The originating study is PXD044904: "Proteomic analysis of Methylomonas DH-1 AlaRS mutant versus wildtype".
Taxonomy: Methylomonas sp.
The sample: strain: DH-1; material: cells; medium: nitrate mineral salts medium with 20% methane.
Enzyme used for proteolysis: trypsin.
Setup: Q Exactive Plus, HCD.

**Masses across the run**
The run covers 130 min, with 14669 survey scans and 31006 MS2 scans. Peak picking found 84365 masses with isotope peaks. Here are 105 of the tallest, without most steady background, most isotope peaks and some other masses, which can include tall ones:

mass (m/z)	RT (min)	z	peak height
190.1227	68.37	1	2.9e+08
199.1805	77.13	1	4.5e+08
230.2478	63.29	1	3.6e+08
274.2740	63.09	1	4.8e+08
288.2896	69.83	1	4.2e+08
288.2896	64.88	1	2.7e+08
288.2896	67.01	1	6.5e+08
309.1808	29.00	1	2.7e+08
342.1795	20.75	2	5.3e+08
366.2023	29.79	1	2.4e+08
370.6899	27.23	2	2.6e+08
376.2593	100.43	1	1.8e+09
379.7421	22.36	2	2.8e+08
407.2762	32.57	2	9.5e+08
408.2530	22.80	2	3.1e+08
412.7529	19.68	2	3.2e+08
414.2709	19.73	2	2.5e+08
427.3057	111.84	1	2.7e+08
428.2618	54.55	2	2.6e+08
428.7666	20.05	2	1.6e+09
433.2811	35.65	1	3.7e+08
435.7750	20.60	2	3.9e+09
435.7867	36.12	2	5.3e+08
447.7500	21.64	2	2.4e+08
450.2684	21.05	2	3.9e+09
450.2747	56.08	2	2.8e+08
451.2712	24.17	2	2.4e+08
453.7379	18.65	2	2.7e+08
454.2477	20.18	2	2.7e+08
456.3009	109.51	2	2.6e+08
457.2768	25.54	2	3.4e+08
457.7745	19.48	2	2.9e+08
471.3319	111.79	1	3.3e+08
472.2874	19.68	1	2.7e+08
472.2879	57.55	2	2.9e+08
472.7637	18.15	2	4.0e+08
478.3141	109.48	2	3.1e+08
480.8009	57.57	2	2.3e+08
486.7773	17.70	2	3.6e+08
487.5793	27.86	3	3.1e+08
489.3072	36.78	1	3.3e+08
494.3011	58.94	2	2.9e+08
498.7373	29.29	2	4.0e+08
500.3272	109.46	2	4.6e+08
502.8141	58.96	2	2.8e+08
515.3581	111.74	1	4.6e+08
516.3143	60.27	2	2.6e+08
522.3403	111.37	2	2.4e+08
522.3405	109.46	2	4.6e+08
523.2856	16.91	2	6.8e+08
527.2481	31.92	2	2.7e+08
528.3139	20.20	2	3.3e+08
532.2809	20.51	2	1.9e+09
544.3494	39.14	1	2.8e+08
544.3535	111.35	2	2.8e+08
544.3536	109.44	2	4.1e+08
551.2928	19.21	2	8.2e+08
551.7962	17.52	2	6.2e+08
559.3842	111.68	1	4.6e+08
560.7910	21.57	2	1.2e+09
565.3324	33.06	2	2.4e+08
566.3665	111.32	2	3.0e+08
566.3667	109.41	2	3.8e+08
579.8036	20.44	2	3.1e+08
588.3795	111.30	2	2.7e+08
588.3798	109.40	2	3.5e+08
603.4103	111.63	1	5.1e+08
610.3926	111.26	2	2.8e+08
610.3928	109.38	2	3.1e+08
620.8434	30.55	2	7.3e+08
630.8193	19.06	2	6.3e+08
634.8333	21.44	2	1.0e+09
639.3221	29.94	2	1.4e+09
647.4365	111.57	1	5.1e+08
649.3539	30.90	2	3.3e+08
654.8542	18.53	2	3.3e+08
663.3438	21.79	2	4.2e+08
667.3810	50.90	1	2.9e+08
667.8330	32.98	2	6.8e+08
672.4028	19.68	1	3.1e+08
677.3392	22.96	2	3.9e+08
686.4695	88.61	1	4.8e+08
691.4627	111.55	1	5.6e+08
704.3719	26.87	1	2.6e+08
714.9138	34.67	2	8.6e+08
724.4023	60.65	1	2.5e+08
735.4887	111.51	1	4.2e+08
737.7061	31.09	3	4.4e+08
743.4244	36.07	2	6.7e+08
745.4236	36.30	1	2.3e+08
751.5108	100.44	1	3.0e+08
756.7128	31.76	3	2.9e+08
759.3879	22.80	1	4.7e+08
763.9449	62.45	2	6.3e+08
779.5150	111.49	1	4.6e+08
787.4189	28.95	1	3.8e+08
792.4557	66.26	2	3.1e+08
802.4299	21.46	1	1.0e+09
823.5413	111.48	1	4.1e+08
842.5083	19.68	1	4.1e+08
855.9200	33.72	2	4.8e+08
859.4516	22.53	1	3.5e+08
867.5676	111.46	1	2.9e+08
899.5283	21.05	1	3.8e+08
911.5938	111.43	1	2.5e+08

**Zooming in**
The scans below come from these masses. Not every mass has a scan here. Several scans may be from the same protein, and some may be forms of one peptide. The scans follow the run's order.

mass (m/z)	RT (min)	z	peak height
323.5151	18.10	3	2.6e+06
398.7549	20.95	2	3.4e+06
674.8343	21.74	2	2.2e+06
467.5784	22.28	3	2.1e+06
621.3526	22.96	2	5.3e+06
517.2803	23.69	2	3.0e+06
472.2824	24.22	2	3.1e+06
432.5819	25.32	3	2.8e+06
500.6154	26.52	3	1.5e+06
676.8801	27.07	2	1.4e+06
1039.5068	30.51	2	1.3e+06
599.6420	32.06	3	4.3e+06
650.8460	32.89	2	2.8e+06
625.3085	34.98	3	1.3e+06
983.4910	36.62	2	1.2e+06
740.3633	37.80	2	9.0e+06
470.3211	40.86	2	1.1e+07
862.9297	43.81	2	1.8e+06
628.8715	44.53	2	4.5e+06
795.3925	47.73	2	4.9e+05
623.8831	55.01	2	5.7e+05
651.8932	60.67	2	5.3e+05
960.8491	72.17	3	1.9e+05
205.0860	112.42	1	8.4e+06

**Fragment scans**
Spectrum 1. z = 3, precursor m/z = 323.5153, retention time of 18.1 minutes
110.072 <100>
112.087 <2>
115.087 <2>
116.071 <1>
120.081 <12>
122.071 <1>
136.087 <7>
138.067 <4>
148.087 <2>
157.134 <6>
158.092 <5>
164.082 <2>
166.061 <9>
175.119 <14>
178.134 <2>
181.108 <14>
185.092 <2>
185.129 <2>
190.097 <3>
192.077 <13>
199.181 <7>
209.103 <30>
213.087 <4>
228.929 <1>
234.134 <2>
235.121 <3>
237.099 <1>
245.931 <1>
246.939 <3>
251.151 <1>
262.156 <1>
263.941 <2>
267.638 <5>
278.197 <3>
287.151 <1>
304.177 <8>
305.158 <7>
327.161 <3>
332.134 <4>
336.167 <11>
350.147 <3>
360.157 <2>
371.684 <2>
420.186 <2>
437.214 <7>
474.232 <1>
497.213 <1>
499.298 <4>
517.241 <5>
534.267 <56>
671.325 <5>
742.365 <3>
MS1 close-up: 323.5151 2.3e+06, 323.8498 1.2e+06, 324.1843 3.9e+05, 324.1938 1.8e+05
Fragment matches:
- 175.12: y1 +R
- 437.21: y3 +DF
- 534.27: y4 +P
- 267.64: y4++
- 671.33: y5 +H
- 336.17: y5++
- 742.37: y6 +A
- 371.68: y6++
- 158.09: y1-NH3
- 304.18: y2-H2O
- 305.16: y2-NH3
- 420.19: y3-NH3
- 517.24: y4-NH3
- 327.16: y5-H2O++
- 199.18: a2
- 157.13: int(LA-CO)
- 181.11: int(AH-CO)
- 185.09: int(PD-CO)
- 185.13: int(LA)
- 209.10: int(AH)
- 213.09: int(PD)
- 235.12: int(HP)
- 350.15: int(HPD)
- 360.16: int(PDF)
- 497.21: int(HPDF)
- 110.07: H immonium
- 112.09: R-NH3 immonium
- 120.08: F immonium
Proposed sequence: ILAHPDFR [almost certain, 99%]

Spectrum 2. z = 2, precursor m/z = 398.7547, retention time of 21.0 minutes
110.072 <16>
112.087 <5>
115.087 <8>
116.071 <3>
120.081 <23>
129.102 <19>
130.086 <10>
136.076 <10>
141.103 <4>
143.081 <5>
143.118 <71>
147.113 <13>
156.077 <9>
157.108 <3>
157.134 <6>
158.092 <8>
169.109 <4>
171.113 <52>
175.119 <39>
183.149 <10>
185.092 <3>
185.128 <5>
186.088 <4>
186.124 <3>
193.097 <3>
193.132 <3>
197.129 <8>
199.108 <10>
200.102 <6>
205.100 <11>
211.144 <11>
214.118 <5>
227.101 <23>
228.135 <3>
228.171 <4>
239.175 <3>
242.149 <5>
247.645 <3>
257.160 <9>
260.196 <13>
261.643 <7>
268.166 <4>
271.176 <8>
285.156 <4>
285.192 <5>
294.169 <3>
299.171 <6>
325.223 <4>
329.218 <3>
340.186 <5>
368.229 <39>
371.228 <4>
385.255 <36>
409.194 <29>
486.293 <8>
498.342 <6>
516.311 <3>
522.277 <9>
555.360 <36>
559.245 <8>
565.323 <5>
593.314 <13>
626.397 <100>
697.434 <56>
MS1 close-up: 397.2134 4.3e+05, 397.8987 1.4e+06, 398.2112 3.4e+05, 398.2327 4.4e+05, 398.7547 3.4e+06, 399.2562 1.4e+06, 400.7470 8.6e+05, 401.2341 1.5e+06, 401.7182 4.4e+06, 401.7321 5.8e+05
Fragment matches:
- 175.12: y1 +R
- 385.26: y3 +PL
- 498.34: y4 +L
- 555.36: y5 +G
- 626.40: y6 +A
- 697.43: y7 +A
- 171.11: b2 +VA
- 242.15: b3 +A
- 299.17: b4 +G
- 157.11: y1-H2O
- 158.09: y1-NH3
- 271.18: y2-NH3
- 368.23: y3-NH3
- 143.12: a2
- 115.09: int(AA-CO)
- 143.08: int(AA)
- 183.15: int(LP-CO)
- 200.10: int(AAG)
- 211.14: int(LP)
- 268.17: int(GLP)
- 112.09: R-NH3 immonium
Proposed sequence: VAAGLPLR [almost certain, 99%]
Probably co-isolated: RHDLALPEIK [z=3] - y1 147.11, y2 260.20, b2 294.17, b3 409.19, y4 486.29, b4 522.28, b5 593.31

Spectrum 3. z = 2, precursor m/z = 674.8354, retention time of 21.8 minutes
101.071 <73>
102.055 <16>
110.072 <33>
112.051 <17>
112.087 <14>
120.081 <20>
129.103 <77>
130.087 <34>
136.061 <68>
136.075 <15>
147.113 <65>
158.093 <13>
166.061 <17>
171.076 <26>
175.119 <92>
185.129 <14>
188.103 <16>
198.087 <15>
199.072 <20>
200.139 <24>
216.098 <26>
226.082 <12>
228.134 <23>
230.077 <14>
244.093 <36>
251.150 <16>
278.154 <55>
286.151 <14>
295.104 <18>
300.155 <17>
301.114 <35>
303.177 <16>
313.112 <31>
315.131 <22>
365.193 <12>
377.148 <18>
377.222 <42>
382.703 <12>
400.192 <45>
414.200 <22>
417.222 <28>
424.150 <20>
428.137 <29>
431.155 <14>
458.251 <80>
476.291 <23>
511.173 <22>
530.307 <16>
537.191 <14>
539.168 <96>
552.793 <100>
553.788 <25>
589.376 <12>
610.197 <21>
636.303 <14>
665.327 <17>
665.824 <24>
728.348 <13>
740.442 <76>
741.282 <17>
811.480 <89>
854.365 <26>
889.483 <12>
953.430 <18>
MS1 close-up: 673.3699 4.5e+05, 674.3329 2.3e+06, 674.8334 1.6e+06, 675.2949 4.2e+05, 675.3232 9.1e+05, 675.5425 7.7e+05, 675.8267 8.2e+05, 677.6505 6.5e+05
Fragment matches:
- 147.11: y1 +K
- 278.15: y2 +M
- 377.22: y3 +V
- 476.29: y4 +V
- 589.38: y5 +L
- 889.48: y8 +NDA
- 216.10: b2 +QS
- 129.10: y1-H2O
- 130.09: y1-NH3
- 198.09: b2-H2O
- 199.07: b2-NH3
- 313.11: b3-NH3
- 741.28: b7-H2O
- 854.37: b8-H2O
- 953.43: b9-H2O
- 101.07: a1
- 188.10: a2
- 665.33: parent-H2O++
- 665.82: parent-NH3++
- 300.16: int(DAL)
- 301.11: int(NDA)
- 414.20: int(NDAL)
- 102.06: E immonium
Proposed sequence: QSNENDALVVMK isolated at M+1 [almost certain, 99%]

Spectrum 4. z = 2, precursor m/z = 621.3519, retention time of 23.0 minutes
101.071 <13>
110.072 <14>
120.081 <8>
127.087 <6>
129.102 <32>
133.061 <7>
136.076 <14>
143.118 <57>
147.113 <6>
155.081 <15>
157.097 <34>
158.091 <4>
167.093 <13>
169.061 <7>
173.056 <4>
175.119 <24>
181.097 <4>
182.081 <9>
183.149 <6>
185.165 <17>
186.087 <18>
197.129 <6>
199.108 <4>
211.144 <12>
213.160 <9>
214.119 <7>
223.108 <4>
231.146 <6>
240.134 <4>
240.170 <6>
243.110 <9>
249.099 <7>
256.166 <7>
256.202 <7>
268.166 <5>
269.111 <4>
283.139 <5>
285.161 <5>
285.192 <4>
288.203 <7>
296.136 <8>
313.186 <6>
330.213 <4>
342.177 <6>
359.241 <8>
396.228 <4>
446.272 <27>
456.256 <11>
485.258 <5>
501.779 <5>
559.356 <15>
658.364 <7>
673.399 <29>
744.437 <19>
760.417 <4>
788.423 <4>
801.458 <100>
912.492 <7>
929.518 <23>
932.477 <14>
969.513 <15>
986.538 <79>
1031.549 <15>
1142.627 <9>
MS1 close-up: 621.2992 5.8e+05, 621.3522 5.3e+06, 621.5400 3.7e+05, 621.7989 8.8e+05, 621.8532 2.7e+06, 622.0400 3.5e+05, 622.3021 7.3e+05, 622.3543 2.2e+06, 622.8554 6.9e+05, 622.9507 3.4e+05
Fragment matches:
- 175.12: y1 +R
- 288.20: y2 +L
- 359.24: y3 +A
- 446.27: y4 +S
- 559.36: y5 +L
- 673.40: y6 +N
- 744.44: y7 +A
- 801.46: y8 +G
- 929.52: y9 +Q
- 986.54: y10 +G
- 1142.63: y12 +GV
- 157.10: b2 +VG
- 256.17: b3 +V
- 313.19: b4 +G
- 158.09: y1-NH3
- 912.49: y9-NH3
- 456.26: y9-H2O++
- 969.51: y10-NH3
- 485.26: y10-NH3++
- 129.10: a2
- 285.19: a4
- 186.09: int(GQ)
- 214.12: int(GVG)
- 243.11: int(GQG)
- 342.18: int(GVGQ)
- 101.07: Q immonium
Proposed sequence: VGVGQGANLSALR [almost certain, 99%]

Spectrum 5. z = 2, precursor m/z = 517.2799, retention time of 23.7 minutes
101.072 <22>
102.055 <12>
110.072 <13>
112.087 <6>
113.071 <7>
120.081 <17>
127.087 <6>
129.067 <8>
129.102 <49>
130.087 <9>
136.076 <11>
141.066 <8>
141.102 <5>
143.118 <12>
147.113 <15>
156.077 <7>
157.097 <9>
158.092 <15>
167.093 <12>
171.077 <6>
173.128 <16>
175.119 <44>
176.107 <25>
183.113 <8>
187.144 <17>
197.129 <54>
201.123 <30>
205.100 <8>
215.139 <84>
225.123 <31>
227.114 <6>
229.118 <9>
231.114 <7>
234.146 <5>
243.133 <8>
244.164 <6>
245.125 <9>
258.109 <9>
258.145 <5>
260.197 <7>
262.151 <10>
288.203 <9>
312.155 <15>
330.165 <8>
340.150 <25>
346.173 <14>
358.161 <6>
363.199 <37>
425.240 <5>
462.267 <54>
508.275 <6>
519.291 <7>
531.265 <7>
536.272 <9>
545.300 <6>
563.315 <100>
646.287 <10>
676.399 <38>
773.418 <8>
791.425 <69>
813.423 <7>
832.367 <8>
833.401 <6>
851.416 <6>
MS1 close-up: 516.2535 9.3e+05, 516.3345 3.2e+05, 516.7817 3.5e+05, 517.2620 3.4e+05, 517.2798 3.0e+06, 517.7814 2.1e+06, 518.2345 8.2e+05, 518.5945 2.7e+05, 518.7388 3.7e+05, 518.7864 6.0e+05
Fragment matches:
- 175.12: y1 +R
- 262.15: y2 +S
- 363.20: y3 +T
- 462.27: y4 +V
- 563.32: y5 +T
- 676.40: y6 +L
- 791.43: y7 +D
- 243.13: b2 +EL
- 358.16: b3 +D
- 158.09: y1-NH3
- 245.13: y2-NH3
- 346.17: y3-NH3
- 545.30: y5-H2O
- 773.42: y7-H2O
- 225.12: b2-H2O
- 340.15: b3-H2O
- 102.06: a1
- 215.14: a2
- 330.17: a3
- 508.28: parent-H2O++
- 173.13: int(TV-CO)
- 183.11: int(TV-H2O)
- 201.12: int(TV)
- 229.12: int(LD)
- 112.09: R-NH3 immonium
Proposed sequence: ELDLTVTSR [almost certain, 99%]

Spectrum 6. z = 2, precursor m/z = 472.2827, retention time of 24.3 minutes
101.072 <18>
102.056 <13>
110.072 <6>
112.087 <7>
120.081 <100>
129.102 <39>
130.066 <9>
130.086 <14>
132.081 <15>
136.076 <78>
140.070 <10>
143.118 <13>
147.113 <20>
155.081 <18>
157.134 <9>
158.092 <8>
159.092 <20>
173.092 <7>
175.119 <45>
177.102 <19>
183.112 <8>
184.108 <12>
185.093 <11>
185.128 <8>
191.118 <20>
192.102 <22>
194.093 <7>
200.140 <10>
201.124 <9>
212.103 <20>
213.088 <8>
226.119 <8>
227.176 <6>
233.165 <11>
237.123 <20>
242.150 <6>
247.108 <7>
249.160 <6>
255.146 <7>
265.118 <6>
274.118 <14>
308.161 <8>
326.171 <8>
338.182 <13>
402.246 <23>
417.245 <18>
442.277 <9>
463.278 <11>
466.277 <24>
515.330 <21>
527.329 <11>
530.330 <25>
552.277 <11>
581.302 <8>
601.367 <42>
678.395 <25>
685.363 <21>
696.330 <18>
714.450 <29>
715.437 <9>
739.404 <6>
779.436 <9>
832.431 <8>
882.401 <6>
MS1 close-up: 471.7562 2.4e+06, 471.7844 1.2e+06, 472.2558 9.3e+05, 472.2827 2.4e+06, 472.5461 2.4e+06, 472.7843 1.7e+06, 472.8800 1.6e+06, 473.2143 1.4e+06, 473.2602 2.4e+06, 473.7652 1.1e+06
Fragment matches:
- 175.12: y1 +R
- 417.25: y3 +LE
- 530.33: y4 +L
- 601.37: y5 +A
- 714.45: y6 +I
- 158.09: y1-NH3
- 212.10: b2-H2O
- 213.09: b2-NH3
- 326.17: b3-NH3
- 101.07: a1
- 463.28: parent-H2O++
- 102.06: E immonium
- 112.09: R-NH3 immonium
Proposed sequence: QTIALLER [highly likely, 95%]

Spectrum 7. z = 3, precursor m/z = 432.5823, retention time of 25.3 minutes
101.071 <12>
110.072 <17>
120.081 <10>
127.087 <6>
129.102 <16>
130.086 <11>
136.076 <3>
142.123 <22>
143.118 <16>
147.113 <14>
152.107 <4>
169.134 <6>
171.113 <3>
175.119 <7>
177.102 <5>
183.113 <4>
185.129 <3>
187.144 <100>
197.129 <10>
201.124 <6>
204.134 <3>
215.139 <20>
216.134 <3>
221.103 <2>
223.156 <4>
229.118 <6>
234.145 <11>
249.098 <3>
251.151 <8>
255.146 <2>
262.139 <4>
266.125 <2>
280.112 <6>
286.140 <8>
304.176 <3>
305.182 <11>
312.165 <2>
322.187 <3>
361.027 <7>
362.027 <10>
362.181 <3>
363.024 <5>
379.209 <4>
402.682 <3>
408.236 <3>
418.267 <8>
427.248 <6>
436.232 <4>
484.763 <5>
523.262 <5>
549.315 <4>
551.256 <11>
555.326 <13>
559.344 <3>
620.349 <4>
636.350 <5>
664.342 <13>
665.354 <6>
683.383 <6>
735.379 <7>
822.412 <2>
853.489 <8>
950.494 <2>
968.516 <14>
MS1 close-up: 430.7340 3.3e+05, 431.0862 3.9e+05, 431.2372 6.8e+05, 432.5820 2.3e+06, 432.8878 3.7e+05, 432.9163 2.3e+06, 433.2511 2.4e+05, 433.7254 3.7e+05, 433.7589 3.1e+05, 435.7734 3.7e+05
Fragment matches:
- 147.11: y1 +K
- 234.15: y2 +S
- 305.18: y3 +A
- 418.27: y4 +L
- 555.33: y5 +H
- 683.38: y6 +Q
- 853.49: y8 +GL
- 427.25: y8++
- 968.52: y9 +D
- 484.76: y9++
- 215.14: b2 +IT
- 129.10: y1-H2O
- 130.09: y1-NH3
- 216.13: y2-H2O
- 201.12: y4-NH3++
- 197.13: b2-H2O
- 187.14: a2
- 143.12: int(GL-CO)
- 171.11: int(GL)
- 185.13: int(LA)
- 223.16: int(HL-CO)
- 229.12: int(ID)
- 251.15: int(HL)
- 266.13: int(QH)
- 286.14: int(IDG)
- 322.19: int(HLA)
- 379.21: int(LQH)
- 436.23: int(GLQH)
- 101.07: Q immonium
- 110.07: H immonium
Proposed sequence: ITIDGLQHLASK [almost certain, 99%]

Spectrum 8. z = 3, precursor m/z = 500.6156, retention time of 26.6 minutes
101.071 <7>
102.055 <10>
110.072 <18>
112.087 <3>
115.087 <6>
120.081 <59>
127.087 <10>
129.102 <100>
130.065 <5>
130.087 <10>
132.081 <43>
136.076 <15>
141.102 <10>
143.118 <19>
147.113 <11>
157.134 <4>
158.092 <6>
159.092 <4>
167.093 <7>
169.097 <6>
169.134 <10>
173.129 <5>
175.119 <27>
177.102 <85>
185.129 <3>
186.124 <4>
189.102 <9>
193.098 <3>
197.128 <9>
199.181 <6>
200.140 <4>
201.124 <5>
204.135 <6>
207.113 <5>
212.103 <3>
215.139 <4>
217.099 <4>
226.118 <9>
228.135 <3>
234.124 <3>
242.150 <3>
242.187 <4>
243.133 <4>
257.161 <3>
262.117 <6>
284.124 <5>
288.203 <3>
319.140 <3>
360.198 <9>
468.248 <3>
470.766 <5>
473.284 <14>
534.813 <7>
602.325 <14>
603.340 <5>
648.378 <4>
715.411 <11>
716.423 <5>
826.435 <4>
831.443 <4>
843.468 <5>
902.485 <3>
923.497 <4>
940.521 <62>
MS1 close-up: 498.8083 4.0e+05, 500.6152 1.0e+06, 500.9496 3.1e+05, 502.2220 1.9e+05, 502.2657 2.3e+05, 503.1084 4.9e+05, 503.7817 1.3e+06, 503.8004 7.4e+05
Fragment matches:
- 175.12: y1 +R
- 360.20: y3 +AN
- 473.28: y4 +I
- 602.33: y5 +E
- 715.41: y6 +L
- 843.47: y7 +Q
- 940.52: y8 +P
- 470.77: y8++
- 534.81: y9++ +K
- 648.38: y12++ +GGI
- 262.12: b2 +[Carbamidomethyl]-FG
- 319.14: b3 +G
- 158.09: y1-NH3
- 826.44: y7-NH3
- 923.50: y8-NH3
- 177.10: a1
- 234.12: a2
- 157.13: int(IA-CO)
- 185.13: int(IA)
- 215.14: int(LE-CO)
- 226.12: int(PQ)
- 228.14: int(GGI)
- 242.15: int(QL)
- 242.19: int(IK)
- 243.13: int(LE)
- 468.25: int(PQLE)
- 101.07: Q immonium
- 102.06: E immonium
- 112.09: R-NH3 immonium
- 120.08: F immonium
Proposed sequence: [Carbamidomethyl]-FGGIKPQLEIANR [highly likely, 90%]

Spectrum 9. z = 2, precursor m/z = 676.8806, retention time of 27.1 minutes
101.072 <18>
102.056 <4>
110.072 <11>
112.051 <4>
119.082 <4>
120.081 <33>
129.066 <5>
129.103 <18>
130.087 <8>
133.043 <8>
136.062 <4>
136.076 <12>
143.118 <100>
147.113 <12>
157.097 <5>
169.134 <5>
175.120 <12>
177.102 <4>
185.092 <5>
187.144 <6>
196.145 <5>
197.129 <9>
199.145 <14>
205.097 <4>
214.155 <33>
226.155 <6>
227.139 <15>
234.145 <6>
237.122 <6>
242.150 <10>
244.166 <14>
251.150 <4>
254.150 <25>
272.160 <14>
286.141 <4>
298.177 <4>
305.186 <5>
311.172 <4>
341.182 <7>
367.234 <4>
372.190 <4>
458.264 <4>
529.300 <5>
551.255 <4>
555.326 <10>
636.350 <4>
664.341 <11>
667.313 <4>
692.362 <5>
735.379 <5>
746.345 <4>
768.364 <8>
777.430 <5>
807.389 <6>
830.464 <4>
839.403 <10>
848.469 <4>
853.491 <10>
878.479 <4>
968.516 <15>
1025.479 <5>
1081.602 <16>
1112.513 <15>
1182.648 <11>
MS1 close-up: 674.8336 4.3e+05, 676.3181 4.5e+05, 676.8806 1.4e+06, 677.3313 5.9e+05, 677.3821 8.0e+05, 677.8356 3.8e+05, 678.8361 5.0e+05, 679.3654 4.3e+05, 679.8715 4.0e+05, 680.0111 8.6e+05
Compared with scan 7, this peptide measures about 57.02 Da heavier. The peaks in common include that scan's y1, y2, y3, y5, y8 and y9. Moved by the same mass: scan 7's b2 to 272.16.
Fragment matches:
- 147.11: y1 +K
- 234.15: y2 +S
- 305.19: y3 +A
- 555.33: y5 +HL
- 853.49: y8 +GLQ
- 968.52: y9 +D
- 1081.60: y10 +I
- 1182.65: y11 +T
- 272.16: b2 +[Carbamidomethyl]-IT
- 129.10: y1-H2O
- 130.09: y1-NH3
- 254.15: b2-H2O
- 367.23: b3-H2O
- 143.12: a1
- 244.17: a2
- 214.16: int(LQ-CO)
- 242.15: int(LQ)
- 251.15: int(HL)
- 286.14: int(IDG)
- 101.07: Q immonium
- 110.07: H immonium
Proposed sequence: [Carbamidomethyl]-ITIDGLQHLASK [highly likely, 85%]

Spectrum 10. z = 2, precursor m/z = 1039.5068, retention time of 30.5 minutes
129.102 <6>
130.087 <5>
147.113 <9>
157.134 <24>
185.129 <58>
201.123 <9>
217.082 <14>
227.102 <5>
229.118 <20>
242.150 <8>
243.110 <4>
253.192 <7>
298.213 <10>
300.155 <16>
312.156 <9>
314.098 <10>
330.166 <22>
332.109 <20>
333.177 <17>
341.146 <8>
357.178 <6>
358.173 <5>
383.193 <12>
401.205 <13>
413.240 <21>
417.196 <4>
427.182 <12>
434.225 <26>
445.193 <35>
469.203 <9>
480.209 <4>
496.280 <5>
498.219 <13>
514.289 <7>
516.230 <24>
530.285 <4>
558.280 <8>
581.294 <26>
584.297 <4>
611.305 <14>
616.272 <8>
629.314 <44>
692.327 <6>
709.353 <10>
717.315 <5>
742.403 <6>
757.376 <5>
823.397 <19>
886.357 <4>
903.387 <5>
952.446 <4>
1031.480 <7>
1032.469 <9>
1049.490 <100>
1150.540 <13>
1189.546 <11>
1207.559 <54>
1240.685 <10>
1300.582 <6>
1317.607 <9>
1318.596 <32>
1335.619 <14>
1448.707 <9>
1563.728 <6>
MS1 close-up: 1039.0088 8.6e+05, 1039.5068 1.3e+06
Fragment matches:
- 147.11: y1 +K
- 333.18: y3 +GE
- 434.23: y4 +T
- 581.29: y5 +F
- 709.35: y6 +Q
- 823.40: y7 +N
- 952.45: y8 +E
- 1049.49: y9 +P
- 1150.54: y10 +T
- 1207.56: y11 +G
- 1335.62: y12 +Q
- 1448.71: y13 +I
- 1563.73: y14 +D
- 185.13: b2 +IA
- 298.21: b3 +L
- 413.24: b4 +D
- 514.29: b5 +T
- 629.31: b6 +D
- 742.40: b7 +I
- 129.10: y1-H2O
- 130.09: y1-NH3
- 417.20: y4-NH3
- 692.33: y6-NH3
- 1031.48: y9-H2O
- 1032.47: y9-NH3
- 1189.55: y11-H2O
- 1317.61: y12-H2O
- 1318.60: y12-NH3
- 496.28: b5-H2O
- 611.31: b6-H2O
- 157.13: a2
- 201.12: int(LD-CO)
- 217.08: int(DT)
- 227.10: int(PE)
- 229.12: int(LD)
- 242.15: int(IQ)
- 243.11: int(NQ)
- 300.16: int(ALD)
- 312.16: int(LDT-H2O)
- 314.10: int(DTD-H2O)
- 330.17: int(LDT)
- 332.11: int(DTD)
- 341.15: int(PEN)
- 357.18: int(DIQ)
- 401.21: int(ALDT)
- 445.19: int(LDTD)
- 469.20: int(PENQ)
- 616.27: int(PENQF)
Proposed sequence: IALDTDIQGTPENQFTGEK isolated at M+1 [almost certain, 99%]

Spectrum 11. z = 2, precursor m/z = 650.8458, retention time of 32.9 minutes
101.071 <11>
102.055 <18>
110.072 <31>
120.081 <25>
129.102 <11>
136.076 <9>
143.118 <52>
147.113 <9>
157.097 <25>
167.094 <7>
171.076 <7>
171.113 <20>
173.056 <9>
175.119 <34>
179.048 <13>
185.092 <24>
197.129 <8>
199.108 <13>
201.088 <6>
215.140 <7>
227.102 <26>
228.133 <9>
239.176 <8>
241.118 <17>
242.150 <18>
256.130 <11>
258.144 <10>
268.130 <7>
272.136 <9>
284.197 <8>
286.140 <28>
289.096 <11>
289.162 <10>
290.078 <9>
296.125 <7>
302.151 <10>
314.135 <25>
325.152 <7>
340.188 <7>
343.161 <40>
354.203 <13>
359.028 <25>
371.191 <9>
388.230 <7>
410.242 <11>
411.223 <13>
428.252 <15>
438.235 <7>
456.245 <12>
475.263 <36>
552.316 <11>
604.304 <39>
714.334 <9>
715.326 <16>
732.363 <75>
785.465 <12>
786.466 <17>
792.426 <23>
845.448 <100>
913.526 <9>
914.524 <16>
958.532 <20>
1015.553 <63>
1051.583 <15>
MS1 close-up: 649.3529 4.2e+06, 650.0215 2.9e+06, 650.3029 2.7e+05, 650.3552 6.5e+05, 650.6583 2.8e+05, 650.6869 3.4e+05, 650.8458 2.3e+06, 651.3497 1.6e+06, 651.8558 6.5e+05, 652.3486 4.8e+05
Fragment matches:
- 175.12: y1 +R
- 289.16: y2 +N
- 388.23: y3 +V
- 475.26: y4 +S
- 604.30: y5 +E
- 732.36: y6 +Q
- 845.45: y7 +L
- 958.53: y8 +L
- 1015.55: y9 +G
- 173.06: b2 +DG
- 286.14: b3 +L
- 343.16: b4 +G
- 456.25: b5 +L
- 272.14: y2-NH3
- 268.13: b3-H2O
- 325.15: b4-H2O
- 438.24: b5-H2O
- 258.14: a3
- 428.25: a5
- 143.12: int(GL-CO)
- 171.11: int(GL)
- 228.13: int(GLG)
- 242.15: int(LQ)
- 284.20: int(LGL)
- 371.19: int(LQE)
- 101.07: Q immonium
- 102.06: E immonium
Proposed sequence: DGLGLLQESVNR [almost certain, 99%]

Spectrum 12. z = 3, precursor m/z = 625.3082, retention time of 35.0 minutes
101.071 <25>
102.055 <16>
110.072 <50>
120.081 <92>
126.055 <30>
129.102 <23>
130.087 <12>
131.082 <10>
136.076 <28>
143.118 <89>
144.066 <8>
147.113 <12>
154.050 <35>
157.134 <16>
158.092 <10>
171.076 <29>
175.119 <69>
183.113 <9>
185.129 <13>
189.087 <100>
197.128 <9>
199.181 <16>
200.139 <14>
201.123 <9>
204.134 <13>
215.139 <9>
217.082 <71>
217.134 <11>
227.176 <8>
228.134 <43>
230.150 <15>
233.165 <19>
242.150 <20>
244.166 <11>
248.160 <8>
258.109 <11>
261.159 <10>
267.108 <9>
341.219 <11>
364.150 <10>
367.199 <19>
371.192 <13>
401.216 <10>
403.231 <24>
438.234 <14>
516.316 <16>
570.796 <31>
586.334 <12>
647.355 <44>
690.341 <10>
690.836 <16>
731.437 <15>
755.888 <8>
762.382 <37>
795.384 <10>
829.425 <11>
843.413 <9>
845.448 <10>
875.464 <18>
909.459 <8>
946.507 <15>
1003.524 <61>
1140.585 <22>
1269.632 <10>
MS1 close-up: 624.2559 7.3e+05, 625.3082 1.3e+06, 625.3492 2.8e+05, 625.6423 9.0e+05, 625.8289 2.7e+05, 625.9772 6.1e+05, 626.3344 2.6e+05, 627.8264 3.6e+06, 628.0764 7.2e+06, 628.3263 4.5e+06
Fragment matches:
- 175.12: y1 +R
- 403.23: y3 +ID
- 516.32: y4 +I
- 647.36: y5 +M
- 762.38: y6 +D
- 875.46: y7 +I
- 438.23: y7++
- 946.51: y8 +A
- 1003.52: y9 +G
- 1140.59: y10 +H
- 570.80: y10++
- 1269.63: y11 +E
- 755.89: y13++ +LQ
- 829.43: y14++ +F
- 217.08: b2 +SE
- 364.15: b3 +F
- 158.09: y1-NH3
- 690.34: y12-H2O++
- 690.84: y12-NH3++
- 189.09: a2
- 157.13: int(AI-CO)
- 185.13: int(AI)
- 199.18: int(II-CO)
- 227.18: int(II)
- 233.17: int(FL-CO)
- 242.15: int(LQ)
- 258.11: int(QE)
- 261.16: int(FL)
- 267.11: int(EH)
- 371.19: int(LQE)
- 101.07: Q immonium
- 102.06: E immonium
- 110.07: H immonium
- 120.08: F immonium
Proposed sequence: SEFLQEHGAIDMIIDR [almost certain, 99%]

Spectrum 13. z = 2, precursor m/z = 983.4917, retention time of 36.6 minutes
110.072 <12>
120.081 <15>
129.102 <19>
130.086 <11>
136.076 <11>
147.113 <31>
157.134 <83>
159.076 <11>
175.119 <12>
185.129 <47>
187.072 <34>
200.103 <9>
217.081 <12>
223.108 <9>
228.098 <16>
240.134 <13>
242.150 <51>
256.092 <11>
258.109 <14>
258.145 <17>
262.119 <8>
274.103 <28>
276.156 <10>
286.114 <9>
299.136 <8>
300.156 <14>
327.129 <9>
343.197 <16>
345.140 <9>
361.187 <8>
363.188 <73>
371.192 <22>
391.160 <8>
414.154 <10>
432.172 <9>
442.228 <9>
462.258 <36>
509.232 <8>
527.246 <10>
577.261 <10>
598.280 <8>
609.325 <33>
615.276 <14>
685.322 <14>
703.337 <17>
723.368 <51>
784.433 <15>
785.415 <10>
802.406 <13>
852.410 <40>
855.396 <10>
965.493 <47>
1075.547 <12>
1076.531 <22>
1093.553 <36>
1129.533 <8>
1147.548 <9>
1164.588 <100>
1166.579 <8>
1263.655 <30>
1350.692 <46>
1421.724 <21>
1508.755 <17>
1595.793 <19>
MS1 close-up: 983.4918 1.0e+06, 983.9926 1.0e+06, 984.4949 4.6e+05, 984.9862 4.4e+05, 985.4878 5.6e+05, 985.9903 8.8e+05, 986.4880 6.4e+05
Fragment matches:
- 147.11: y1 +K
- 276.16: y2 +E
- 363.19: y3 +S
- 462.26: y4 +V
- 609.33: y5 +F
- 723.37: y6 +N
- 852.41: y7 +E
- 965.49: y8 +L
- 1093.55: y9 +Q
- 1164.59: y10 +A
- 1263.66: y11 +V
- 1350.69: y12 +S
- 1421.72: y13 +A
- 1508.76: y14 +S
- 1595.79: y15 +S
- 185.13: b2 +AI
- 242.15: b3 +G
- 371.19: b4 +E
- 129.10: y1-H2O
- 130.09: y1-NH3
- 258.15: y2-H2O
- 1075.55: y9-H2O
- 1076.53: y9-NH3
- 527.25: b6-H2O
- 598.28: b7-H2O
- 685.32: b8-H2O
- 157.13: a2
- 343.20: a4
- 159.08: int(SA)
- 187.07: int(GE)
- 200.10: int(AQ)
- 217.08: int(ES)
- 256.09: int(GES-H2O)
- 262.12: int(NF)
- 274.10: int(GES)
- 300.16: int(IGE)
- 361.19: int(NFV)
- 391.16: int(ENF)
- 442.23: int(AQLE)
- 120.08: F immonium
Proposed sequence: AIGESSASVAQLENFVSEK [almost certain, 99%]

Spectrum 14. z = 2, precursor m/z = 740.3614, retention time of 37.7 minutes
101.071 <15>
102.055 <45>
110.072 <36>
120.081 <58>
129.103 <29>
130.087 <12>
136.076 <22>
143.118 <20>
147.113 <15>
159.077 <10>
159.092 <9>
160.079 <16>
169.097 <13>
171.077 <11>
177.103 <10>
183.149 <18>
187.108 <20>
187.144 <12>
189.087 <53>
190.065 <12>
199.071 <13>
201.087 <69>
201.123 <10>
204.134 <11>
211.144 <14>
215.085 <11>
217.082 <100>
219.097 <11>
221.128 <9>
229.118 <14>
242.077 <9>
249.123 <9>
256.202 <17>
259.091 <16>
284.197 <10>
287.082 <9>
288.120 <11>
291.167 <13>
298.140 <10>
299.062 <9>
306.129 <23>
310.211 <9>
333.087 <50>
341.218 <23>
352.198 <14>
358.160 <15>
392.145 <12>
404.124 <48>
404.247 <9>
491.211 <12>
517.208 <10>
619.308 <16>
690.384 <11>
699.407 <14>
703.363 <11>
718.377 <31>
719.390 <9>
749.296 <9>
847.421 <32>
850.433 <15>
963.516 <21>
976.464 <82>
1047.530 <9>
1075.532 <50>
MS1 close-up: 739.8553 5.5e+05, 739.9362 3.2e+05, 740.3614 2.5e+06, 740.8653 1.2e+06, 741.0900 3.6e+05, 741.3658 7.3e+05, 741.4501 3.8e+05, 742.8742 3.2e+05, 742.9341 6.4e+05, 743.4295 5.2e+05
Fragment matches:
- 147.11: y1 +K
- 703.36: y6
- 850.43: y7 +F
- 963.52: y8 +L
- 333.09: b2 +[Carbamidomethyl]-C[Carbamidomethyl]D
- 404.12: b3 +A
- 517.21: b4 +I
- 129.10: y1-H2O
- 130.09: y1-NH3
- 190.07: a1
- 102.06: E immonium
- 120.08: F immonium
Proposed sequence: [Carbamidomethyl]-C[Carbamidomethyl]DAILFNAELEK [more likely than not, 65%]; C[Carbamidomethyl]D[Carbamidomethyl]AILFNAELEK [less likely, 10%]
Too few site-determining ions to place the modification firmly.

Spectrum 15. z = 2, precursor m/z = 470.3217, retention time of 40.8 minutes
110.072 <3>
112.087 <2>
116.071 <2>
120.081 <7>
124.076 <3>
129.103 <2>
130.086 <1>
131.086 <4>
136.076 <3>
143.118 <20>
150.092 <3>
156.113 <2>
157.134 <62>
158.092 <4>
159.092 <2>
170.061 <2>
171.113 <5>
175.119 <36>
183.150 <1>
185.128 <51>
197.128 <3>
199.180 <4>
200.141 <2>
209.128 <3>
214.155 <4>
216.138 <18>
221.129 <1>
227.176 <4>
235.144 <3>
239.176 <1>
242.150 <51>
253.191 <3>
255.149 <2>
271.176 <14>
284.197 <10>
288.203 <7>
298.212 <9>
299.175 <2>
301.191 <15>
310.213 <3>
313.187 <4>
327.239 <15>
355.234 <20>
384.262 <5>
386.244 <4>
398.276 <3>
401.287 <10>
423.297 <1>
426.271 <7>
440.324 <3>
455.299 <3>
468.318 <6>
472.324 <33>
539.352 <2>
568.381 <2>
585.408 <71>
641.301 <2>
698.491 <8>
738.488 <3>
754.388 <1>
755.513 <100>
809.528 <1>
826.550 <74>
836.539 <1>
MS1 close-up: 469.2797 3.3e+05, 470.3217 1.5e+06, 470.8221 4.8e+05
Fragment matches:
- 175.12: y1 +R
- 288.20: y2 +L
- 401.29: y3 +I
- 472.32: y4 +A
- 585.41: y5 +L
- 698.49: y6 +I
- 755.51: y7 +G
- 826.55: y8 +A
- 185.13: b2 +IA
- 242.15: b3 +G
- 355.23: b4 +I
- 468.32: b5 +L
- 539.35: b6 +A
- 158.09: y1-NH3
- 271.18: y2-NH3
- 384.26: y3-NH3
- 455.30: y4-NH3
- 568.38: y5-NH3
- 738.49: y7-NH3
- 809.53: y8-NH3
- 157.13: a2
- 214.16: a3
- 327.24: a4
- 440.32: a5
- 143.12: int(GI-CO)
- 171.11: int(GI)
- 199.18: int(IL-CO)
- 227.18: int(IL)
- 284.20: int(GIL)
- 298.21: int(ILA)
- 112.09: R-NH3 immonium
Proposed sequence: IAGILAILR [highly likely, 95%]

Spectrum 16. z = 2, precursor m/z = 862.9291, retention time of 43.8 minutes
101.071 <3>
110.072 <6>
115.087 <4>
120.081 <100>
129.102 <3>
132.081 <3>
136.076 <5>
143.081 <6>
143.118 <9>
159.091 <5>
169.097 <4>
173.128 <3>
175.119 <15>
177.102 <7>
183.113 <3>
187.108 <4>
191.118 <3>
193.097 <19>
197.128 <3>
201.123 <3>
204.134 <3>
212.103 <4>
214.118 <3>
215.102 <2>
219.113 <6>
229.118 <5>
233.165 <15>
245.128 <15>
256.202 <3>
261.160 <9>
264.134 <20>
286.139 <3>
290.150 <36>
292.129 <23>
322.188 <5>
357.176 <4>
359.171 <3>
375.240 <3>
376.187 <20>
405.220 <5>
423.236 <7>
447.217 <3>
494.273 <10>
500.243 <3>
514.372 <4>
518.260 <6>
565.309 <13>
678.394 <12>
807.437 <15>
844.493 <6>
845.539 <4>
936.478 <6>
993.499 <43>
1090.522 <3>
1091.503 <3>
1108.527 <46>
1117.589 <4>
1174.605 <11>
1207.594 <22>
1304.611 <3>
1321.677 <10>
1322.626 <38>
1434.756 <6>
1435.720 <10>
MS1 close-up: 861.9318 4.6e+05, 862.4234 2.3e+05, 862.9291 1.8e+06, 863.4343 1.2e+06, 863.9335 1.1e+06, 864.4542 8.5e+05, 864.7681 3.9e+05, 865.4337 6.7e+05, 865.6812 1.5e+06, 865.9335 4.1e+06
Fragment matches:
- 175.12: y1 +R
- 322.19: y2 +F
- 423.24: y3 +T
- 494.27: y4 +A
- 565.31: y5 +A
- 678.39: y6 +L
- 807.44: y7 +E
- 936.48: y8 +E
- 993.50: y9 +G
- 1108.53: y10 +D
- 1207.59: y11 +V
- 1322.63: y12 +D
- 143.08: b2 +AA
- 290.15: b3 +F
- 518.26: b5 +LD
- 405.22: y3-H2O
- 1090.52: y10-H2O
- 1091.50: y10-NH3
- 1304.61: y12-H2O
- 115.09: a2
- 187.11: int(DV-CO)
- 191.12: int(AF-CO)
- 201.12: int(LD-CO)
- 215.10: int(DV)
- 219.11: int(AF)
- 229.12: int(LD)
- 233.17: int(FL-CO)
- 261.16: int(FL)
- 376.19: int(FLD)
- 120.08: F immonium
Proposed sequence: AAFLDVDGEELAATFR [almost certain, 99%]

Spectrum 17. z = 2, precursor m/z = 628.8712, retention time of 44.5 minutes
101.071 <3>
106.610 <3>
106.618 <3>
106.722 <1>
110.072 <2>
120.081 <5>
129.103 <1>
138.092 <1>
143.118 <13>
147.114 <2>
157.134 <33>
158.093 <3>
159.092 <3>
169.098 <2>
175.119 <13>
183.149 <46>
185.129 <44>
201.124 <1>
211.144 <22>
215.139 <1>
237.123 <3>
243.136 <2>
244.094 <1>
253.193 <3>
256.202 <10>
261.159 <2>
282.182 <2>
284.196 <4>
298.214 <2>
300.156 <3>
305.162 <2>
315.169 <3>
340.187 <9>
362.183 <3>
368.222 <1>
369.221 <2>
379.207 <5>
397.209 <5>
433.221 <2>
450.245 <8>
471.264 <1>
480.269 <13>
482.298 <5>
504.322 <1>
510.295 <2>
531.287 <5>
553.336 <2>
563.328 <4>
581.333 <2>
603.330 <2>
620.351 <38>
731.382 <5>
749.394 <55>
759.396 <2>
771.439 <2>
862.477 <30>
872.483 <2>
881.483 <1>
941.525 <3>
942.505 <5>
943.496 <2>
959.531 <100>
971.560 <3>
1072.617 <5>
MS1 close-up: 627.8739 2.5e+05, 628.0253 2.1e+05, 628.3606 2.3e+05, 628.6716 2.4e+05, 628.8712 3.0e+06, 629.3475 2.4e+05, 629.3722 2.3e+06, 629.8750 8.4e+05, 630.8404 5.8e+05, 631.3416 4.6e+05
Fragment matches:
- 175.12: y1 +R
- 379.21: y3 +GF
- 450.25: y4 +A
- 563.33: y5 +L
- 620.35: y6 +G
- 749.39: y7 +E
- 862.48: y8 +L
- 959.53: y9 +P
- 480.27: y9++
- 1072.62: y10 +I
- 185.13: b2 +AL
- 298.21: b3 +I
- 158.09: y1-NH3
- 305.16: y2-NH3
- 362.18: y3-NH3
- 433.22: y4-NH3
- 603.33: y6-NH3
- 731.38: y7-H2O
- 941.53: y9-H2O
- 942.51: y9-NH3
- 471.26: y9-H2O++
- 157.13: a2
- 183.15: int(IP-CO)
- 211.14: int(IP)
- 215.14: int(LE-CO)
- 243.14: int(LE)
- 300.16: int(LEG)
- 340.19: int(PLE)
- 397.21: int(PLEG)
- 510.30: int(PLEGL)
- 581.33: int(PLEGLA)
- 120.08: F immonium
Proposed sequence: ALIPLEGLAGFR [almost certain, 99%]

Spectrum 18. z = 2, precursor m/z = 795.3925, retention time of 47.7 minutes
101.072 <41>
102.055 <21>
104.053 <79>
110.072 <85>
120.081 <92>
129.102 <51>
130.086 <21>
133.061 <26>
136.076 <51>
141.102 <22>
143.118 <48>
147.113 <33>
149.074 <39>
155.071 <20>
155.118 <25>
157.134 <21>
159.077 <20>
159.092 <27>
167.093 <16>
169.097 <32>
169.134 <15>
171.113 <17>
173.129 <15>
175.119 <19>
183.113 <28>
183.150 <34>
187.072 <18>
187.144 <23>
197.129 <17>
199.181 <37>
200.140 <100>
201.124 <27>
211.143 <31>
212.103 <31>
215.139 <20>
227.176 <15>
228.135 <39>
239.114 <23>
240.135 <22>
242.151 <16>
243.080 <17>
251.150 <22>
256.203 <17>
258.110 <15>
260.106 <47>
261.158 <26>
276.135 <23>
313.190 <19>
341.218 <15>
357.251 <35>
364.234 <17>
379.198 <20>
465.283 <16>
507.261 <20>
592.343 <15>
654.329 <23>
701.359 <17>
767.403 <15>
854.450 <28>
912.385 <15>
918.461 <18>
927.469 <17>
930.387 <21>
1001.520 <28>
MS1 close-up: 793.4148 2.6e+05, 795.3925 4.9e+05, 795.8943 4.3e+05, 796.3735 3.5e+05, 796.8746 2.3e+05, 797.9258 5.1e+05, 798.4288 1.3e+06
Fragment matches:
- 147.11: y1 +K
- 379.20: y3 +MT
- 507.26: y4 +Q
- 654.33: y5 +F
- 767.40: y6 +L
- 854.45: y7 +S
- 1001.52: y8 +F
- 260.11: b2 +MQ
- 129.10: y1-H2O
- 130.09: y1-NH3
- 243.08: b2-NH3
- 101.07: Q immonium
- 102.06: E immonium
- 104.05: M immonium
- 120.08: F immonium
Proposed sequence: MQESLFSLFQMTK [highly likely, 90%]

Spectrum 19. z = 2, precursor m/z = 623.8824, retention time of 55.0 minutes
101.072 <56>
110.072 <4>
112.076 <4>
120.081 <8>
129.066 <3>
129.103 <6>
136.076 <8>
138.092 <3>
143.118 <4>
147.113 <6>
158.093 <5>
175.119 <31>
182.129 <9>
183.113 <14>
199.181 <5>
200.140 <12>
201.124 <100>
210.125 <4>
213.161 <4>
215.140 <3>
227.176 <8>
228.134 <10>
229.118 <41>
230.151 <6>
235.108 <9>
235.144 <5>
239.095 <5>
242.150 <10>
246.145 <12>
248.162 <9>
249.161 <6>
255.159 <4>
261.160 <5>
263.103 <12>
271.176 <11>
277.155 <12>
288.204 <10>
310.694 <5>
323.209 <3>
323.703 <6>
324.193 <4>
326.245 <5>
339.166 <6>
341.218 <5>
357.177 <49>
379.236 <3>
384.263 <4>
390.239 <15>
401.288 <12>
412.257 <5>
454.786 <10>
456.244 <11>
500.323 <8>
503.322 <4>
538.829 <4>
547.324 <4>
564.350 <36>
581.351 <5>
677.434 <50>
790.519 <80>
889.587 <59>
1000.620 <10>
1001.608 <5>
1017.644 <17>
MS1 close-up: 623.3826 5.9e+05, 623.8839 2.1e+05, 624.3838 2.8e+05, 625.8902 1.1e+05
Fragment matches:
- 175.12: y1 +R
- 288.20: y2 +I
- 401.29: y3 +L
- 564.35: y4 +Y
- 677.43: y5 +L
- 790.52: y6 +I
- 889.59: y7 +V
- 1017.64: y8 +Q
- 229.12: b2 +DL
- 357.18: b3 +Q
- 456.24: b4 +V
- 158.09: y1-NH3
- 271.18: y2-NH3
- 384.26: y3-NH3
- 547.32: y4-NH3
- 1000.62: y8-NH3
- 339.17: b3-H2O
- 201.12: a2
- 199.18: int(IL-CO)
- 200.14: int(QV-CO)
- 213.16: int(VI)
- 227.18: int(IL)
- 228.13: int(QV)
- 242.15: int(LQ)
- 249.16: int(LY-CO)
- 277.16: int(LY)
- 326.25: int(VIL)
- 341.22: int(LQV)
- 390.24: int(ILY)
- 503.32: int(ILYL)
- 101.07: Q immonium
- 136.08: Y immonium
Proposed sequence: DLQVILYLIR isolated at M+1 [almost certain, 99%]

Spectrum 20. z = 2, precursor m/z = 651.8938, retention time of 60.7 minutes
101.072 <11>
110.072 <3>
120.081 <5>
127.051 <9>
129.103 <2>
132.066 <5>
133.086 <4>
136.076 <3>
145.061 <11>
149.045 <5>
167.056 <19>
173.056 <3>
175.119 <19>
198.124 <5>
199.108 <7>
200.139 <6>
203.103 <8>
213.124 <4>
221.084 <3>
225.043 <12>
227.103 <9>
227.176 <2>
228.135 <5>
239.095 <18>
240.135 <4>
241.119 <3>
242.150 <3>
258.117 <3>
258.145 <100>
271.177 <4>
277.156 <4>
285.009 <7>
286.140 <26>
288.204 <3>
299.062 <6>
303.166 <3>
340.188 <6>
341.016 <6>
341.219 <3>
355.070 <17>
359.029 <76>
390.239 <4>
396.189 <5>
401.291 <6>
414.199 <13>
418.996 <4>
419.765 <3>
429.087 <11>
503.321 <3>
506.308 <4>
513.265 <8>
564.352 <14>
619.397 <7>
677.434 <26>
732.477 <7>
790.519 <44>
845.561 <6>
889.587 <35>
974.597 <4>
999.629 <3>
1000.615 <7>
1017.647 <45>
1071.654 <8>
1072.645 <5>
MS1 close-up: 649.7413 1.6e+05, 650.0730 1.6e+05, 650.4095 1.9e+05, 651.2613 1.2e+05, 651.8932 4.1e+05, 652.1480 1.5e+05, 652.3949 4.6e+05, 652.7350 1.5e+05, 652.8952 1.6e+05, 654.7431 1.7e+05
Fragment matches:
- 175.12: y1 +R
- 288.20: y2 +I
- 401.29: y3 +L
- 564.35: y4 +Y
- 677.43: y5 +L
- 790.52: y6 +I
- 889.59: y7 +V
- 1017.65: y8 +Q
- 173.06: b1 +[Carbamidomethyl]-D
- 286.14: b2 +L
- 414.20: b3 +Q
- 513.27: b4 +V
- 271.18: y2-NH3
- 1000.62: y8-NH3
- 396.19: b3-H2O
- 145.06: a1
- 258.15: a2
- 200.14: int(QV-CO)
- 227.18: int(IL)
- 228.14: int(QV)
- 242.15: int(LQ)
- 277.16: int(LY)
- 341.22: int(LQV)
- 390.24: int(ILY)
- 503.32: int(ILYL)
- 101.07: Q immonium
- 136.08: Y immonium
Proposed sequence: [Carbamidomethyl]-DLQVILYLIR [more likely than not, 70%]; D[Carbamidomethyl]LQVILYLIR [less likely, 15%]
Too few site-determining ions to place the modification firmly.

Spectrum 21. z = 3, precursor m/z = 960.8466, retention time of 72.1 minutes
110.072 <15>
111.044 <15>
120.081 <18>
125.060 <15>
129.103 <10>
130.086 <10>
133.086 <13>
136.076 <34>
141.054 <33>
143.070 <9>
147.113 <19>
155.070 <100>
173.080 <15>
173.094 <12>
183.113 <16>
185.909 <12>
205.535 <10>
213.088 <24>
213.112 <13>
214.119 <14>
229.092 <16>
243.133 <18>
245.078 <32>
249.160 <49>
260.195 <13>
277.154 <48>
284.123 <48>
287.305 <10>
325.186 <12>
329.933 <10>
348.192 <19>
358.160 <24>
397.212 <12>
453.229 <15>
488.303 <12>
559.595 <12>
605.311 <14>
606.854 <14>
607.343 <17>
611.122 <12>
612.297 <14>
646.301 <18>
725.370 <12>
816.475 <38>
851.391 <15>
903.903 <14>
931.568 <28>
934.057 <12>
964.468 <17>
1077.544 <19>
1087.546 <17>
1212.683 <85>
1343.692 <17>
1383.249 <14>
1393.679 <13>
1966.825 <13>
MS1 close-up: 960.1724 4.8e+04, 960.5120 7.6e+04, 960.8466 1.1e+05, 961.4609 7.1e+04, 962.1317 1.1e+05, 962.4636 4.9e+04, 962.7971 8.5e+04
Fragment matches:
- 147.11: y1 +K
- 260.20: y2 +I
- 488.30: y4 +DL
- 816.48: y7 +SQI
- 1212.68: y11
- 606.85: y11++
- 277.15: b2 +YL
- 348.19: b3 +A
- 129.10: y1-H2O
- 130.09: y1-NH3
- 964.47: b9-H2O
- 1077.54: b10-H2O
- 249.16: a2
- 284.12: int(PDA)
- 612.30: int(PDALSQ)
- 120.08: F immonium
- 136.08: Y immonium
Proposed sequence: YLATADFLSIVNNLMPDALSQIDLIK isolated at M+2 [more likely than not, 65%]; YLATADFLSIVNN[Deamidated]LMPDALSQIDLIK isolated at M+1 [less likely, 10%]; YLATADFLSIVN[Deamidated]NLMPDALSQIDLIK isolated at M+1 [less likely, 10%]
The extra dalton could be deamidation or an isotope peak.

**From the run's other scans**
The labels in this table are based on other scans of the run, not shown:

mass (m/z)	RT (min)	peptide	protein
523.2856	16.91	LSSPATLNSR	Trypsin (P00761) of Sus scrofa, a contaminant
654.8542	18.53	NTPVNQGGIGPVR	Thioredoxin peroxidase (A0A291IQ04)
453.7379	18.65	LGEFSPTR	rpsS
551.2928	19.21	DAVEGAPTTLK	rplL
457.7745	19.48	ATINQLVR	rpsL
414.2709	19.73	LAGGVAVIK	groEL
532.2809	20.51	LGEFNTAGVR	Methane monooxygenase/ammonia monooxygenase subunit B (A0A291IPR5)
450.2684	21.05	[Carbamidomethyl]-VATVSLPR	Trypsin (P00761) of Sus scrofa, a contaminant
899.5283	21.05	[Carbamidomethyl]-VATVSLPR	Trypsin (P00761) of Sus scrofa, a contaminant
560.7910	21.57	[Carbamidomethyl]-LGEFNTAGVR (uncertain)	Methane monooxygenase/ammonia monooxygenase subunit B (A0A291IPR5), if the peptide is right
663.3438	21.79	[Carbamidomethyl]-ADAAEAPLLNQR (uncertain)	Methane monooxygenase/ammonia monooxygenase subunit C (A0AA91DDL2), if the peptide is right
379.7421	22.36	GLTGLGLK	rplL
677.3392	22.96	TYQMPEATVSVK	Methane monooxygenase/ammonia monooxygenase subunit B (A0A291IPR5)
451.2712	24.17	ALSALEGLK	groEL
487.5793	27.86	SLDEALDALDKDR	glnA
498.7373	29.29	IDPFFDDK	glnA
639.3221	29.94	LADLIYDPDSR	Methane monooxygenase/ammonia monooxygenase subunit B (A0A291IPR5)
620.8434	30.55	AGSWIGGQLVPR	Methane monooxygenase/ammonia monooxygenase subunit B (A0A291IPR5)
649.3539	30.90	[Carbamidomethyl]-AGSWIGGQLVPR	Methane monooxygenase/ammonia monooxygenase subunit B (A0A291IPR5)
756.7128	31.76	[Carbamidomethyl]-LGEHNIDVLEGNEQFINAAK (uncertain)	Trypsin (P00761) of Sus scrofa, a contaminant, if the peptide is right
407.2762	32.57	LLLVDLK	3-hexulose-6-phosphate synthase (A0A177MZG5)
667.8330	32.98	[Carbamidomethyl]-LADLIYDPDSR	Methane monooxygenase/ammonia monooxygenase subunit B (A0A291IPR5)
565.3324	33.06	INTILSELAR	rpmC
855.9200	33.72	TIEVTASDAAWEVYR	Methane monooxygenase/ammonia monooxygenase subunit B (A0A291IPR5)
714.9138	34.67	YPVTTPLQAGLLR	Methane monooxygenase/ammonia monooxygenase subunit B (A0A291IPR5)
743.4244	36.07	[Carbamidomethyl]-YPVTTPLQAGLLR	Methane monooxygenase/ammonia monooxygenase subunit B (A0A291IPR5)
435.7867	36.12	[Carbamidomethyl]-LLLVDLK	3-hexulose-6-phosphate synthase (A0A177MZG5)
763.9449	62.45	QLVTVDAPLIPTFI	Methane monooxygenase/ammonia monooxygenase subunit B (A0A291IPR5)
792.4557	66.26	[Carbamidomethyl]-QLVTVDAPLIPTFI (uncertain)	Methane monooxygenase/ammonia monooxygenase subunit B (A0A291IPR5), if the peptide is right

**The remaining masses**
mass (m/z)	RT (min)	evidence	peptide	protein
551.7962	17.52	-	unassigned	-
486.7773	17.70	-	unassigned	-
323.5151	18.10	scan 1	ILAHPDFR	Biotin carboxylase (A0ABY2CSN6)
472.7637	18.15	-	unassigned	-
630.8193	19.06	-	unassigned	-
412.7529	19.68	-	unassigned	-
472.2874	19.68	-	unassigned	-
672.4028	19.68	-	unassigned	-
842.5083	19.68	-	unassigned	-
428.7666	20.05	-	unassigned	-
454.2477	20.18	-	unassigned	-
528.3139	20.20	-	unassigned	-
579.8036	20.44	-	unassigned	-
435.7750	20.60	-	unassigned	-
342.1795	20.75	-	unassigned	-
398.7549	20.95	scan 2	VAAGLPLR	Biotin carboxylase (A0ABY2CSN6)
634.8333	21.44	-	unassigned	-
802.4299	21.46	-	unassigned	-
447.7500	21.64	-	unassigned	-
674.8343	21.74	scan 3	QSNENDALVVMK isolated at M+1	accD
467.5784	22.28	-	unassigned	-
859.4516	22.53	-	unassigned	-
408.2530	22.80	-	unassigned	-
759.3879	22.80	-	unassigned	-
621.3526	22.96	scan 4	VGVGQGANLSALR	Type VI secretion protein (A0A291IPL7)
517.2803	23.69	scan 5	ELDLTVTSR	Uncharacterized protein (A0A291IK15)
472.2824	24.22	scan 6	QTIALLER	Type VI secretion protein (A0A291IPL7)
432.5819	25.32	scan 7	ITIDGLQHLASK	Uncharacterized protein (A0A291IK15)
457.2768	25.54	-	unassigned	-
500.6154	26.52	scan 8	[Carbamidomethyl]-FGGIKPQLEIANR	Uncharacterized protein (A0A291IK15)
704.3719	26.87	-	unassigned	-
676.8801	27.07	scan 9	[Carbamidomethyl]-ITIDGLQHLASK	Uncharacterized protein (A0A291IK15)
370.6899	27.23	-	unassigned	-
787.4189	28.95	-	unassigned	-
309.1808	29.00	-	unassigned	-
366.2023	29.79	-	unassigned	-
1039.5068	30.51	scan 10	IALDTDIQGTPENQFTGEK isolated at M+1	Type VI secretion protein (A0A291IPL7)
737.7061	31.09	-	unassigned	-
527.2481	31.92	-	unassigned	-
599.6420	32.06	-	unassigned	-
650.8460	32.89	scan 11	DGLGLLQESVNR	Type VI secretion protein (A0A291IPL7)
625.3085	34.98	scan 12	SEFLQEHGAIDMIIDR	accD
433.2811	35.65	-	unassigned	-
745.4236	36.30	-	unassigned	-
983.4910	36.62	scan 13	AIGESSASVAQLENFVSEK	Type VI secretion protein (A0A291IPL7)
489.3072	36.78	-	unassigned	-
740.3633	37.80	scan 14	[Carbamidomethyl]-C[Carbamidomethyl]DAILFNAELEK (uncertain)	accD, if the peptide is right
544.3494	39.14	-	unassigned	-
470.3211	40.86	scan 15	IAGILAILR	accD
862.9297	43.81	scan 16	AAFLDVDGEELAATFR	Type VI secretion protein (A0A291IPL7)
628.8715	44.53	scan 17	ALIPLEGLAGFR	Type VI secretion protein (A0A291IPL7)
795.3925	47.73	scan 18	MQESLFSLFQMTK	accD
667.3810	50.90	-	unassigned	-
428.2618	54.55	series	likely a PEG-type polymer or detergent, one of a series with steps of C2H4O	-
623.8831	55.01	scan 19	DLQVILYLIR isolated at M+1	Type VI secretion protein (A0A291IPL7)
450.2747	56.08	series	likely a PEG-type polymer or detergent, one of a series with steps of C2H4O	-
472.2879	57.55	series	likely a PEG-type polymer or detergent, one of a series with steps of C2H4O	-
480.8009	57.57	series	likely a PEG-type polymer or detergent, one of a series with steps of C2H4O	-
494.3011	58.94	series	likely a PEG-type polymer or detergent, one of a series with steps of C2H4O	-
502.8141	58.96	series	likely a PEG-type polymer or detergent, one of a series with steps of C2H4O	-
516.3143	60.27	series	likely a PEG-type polymer or detergent, one of a series with steps of C2H4O	-
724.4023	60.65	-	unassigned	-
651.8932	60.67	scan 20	[Carbamidomethyl]-DLQVILYLIR (site uncertain)	Type VI secretion protein (A0A291IPL7)
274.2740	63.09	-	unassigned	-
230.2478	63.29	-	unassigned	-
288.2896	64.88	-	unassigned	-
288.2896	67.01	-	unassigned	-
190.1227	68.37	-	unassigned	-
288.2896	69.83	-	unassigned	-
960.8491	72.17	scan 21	YLATADFLSIVNNLMPDALSQIDLIK isolated at M+2 (uncertain)	Type VI secretion protein (A0A291IPL7)
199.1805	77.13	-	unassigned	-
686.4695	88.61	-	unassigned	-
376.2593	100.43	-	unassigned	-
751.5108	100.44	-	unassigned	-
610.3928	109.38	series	likely a PEG-type polymer or detergent, one of a series with steps of C2H4O	-
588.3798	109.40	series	likely a PEG-type polymer or detergent, one of a series with steps of C2H4O	-
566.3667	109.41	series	likely a PEG-type polymer or detergent, one of a series with steps of C2H4O	-
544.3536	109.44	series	likely a PEG-type polymer or detergent, one of a series with steps of C2H4O	-
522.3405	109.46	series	likely a PEG-type polymer or detergent, one of a series with steps of C2H4O	-
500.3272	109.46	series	likely a PEG-type polymer or detergent, one of a series with steps of C2H4O	-
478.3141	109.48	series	likely a PEG-type polymer or detergent, one of a series with steps of C2H4O	-
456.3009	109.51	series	likely a PEG-type polymer or detergent, one of a series with steps of C2H4O	-
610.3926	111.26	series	likely a PEG-type polymer or detergent, one of a series with steps of C2H4O	-
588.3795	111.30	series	likely a PEG-type polymer or detergent, one of a series with steps of C2H4O	-
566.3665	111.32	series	likely a PEG-type polymer or detergent, one of a series with steps of C2H4O	-
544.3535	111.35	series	likely a PEG-type polymer or detergent, one of a series with steps of C2H4O	-
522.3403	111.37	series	likely a PEG-type polymer or detergent, one of a series with steps of C2H4O	-
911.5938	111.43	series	likely a PEG-type polymer or detergent, one of a series with steps of C2H4O	-
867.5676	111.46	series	likely a PEG-type polymer or detergent, one of a series with steps of C2H4O	-
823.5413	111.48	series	likely a PEG-type polymer or detergent, one of a series with steps of C2H4O	-
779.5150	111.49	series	likely a PEG-type polymer or detergent, one of a series with steps of C2H4O	-
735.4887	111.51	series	likely a PEG-type polymer or detergent, one of a series with steps of C2H4O	-
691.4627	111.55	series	likely a PEG-type polymer or detergent, one of a series with steps of C2H4O	-
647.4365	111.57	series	likely a PEG-type polymer or detergent, one of a series with steps of C2H4O	-
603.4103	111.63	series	likely a PEG-type polymer or detergent, one of a series with steps of C2H4O	-
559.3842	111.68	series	likely a PEG-type polymer or detergent, one of a series with steps of C2H4O	-
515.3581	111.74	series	likely a PEG-type polymer or detergent, one of a series with steps of C2H4O	-
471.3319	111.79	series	likely a PEG-type polymer or detergent, one of a series with steps of C2H4O	-
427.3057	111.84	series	likely a PEG-type polymer or detergent, one of a series with steps of C2H4O	-
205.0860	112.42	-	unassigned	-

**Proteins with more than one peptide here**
- Scans 1 and 2: 2 peptides of Biotin carboxylase (EDE11_101229, A0ABY2CSN6, Methylomonas methanica). These scans cover residues 314-321 and 424-431 of its 472 residues.
- Scans 3, 12, 15 and 18: 4 peptides of Acetyl-coenzyme A carboxylase carboxyl transferase subunit beta (accD, A0A291IKC0, Methylomonas koyamae). These scans cover residues 105-116, 171-183, 252-267 and 274-282 of its 311 residues. Scan 14 may belong here too.
- Scans 4, 6, 10, 11, 13, 16, 17, 19, 20 and 21: 9 peptides of Type VI secretion protein (A1356_09525, A0A291IPL7, Methylomonas koyamae). These scans cover residues 28-46, 58-65, 68-101, 180-227 and 316-341 of its 346 residues.
- Scans 5, 7, 8 and 9: 3 peptides of Uncharacterized protein (A1356_02045, A0A291IK15, Methylomonas koyamae). These scans cover residues 50-62, 90-98 and 242-253 of its 415 residues.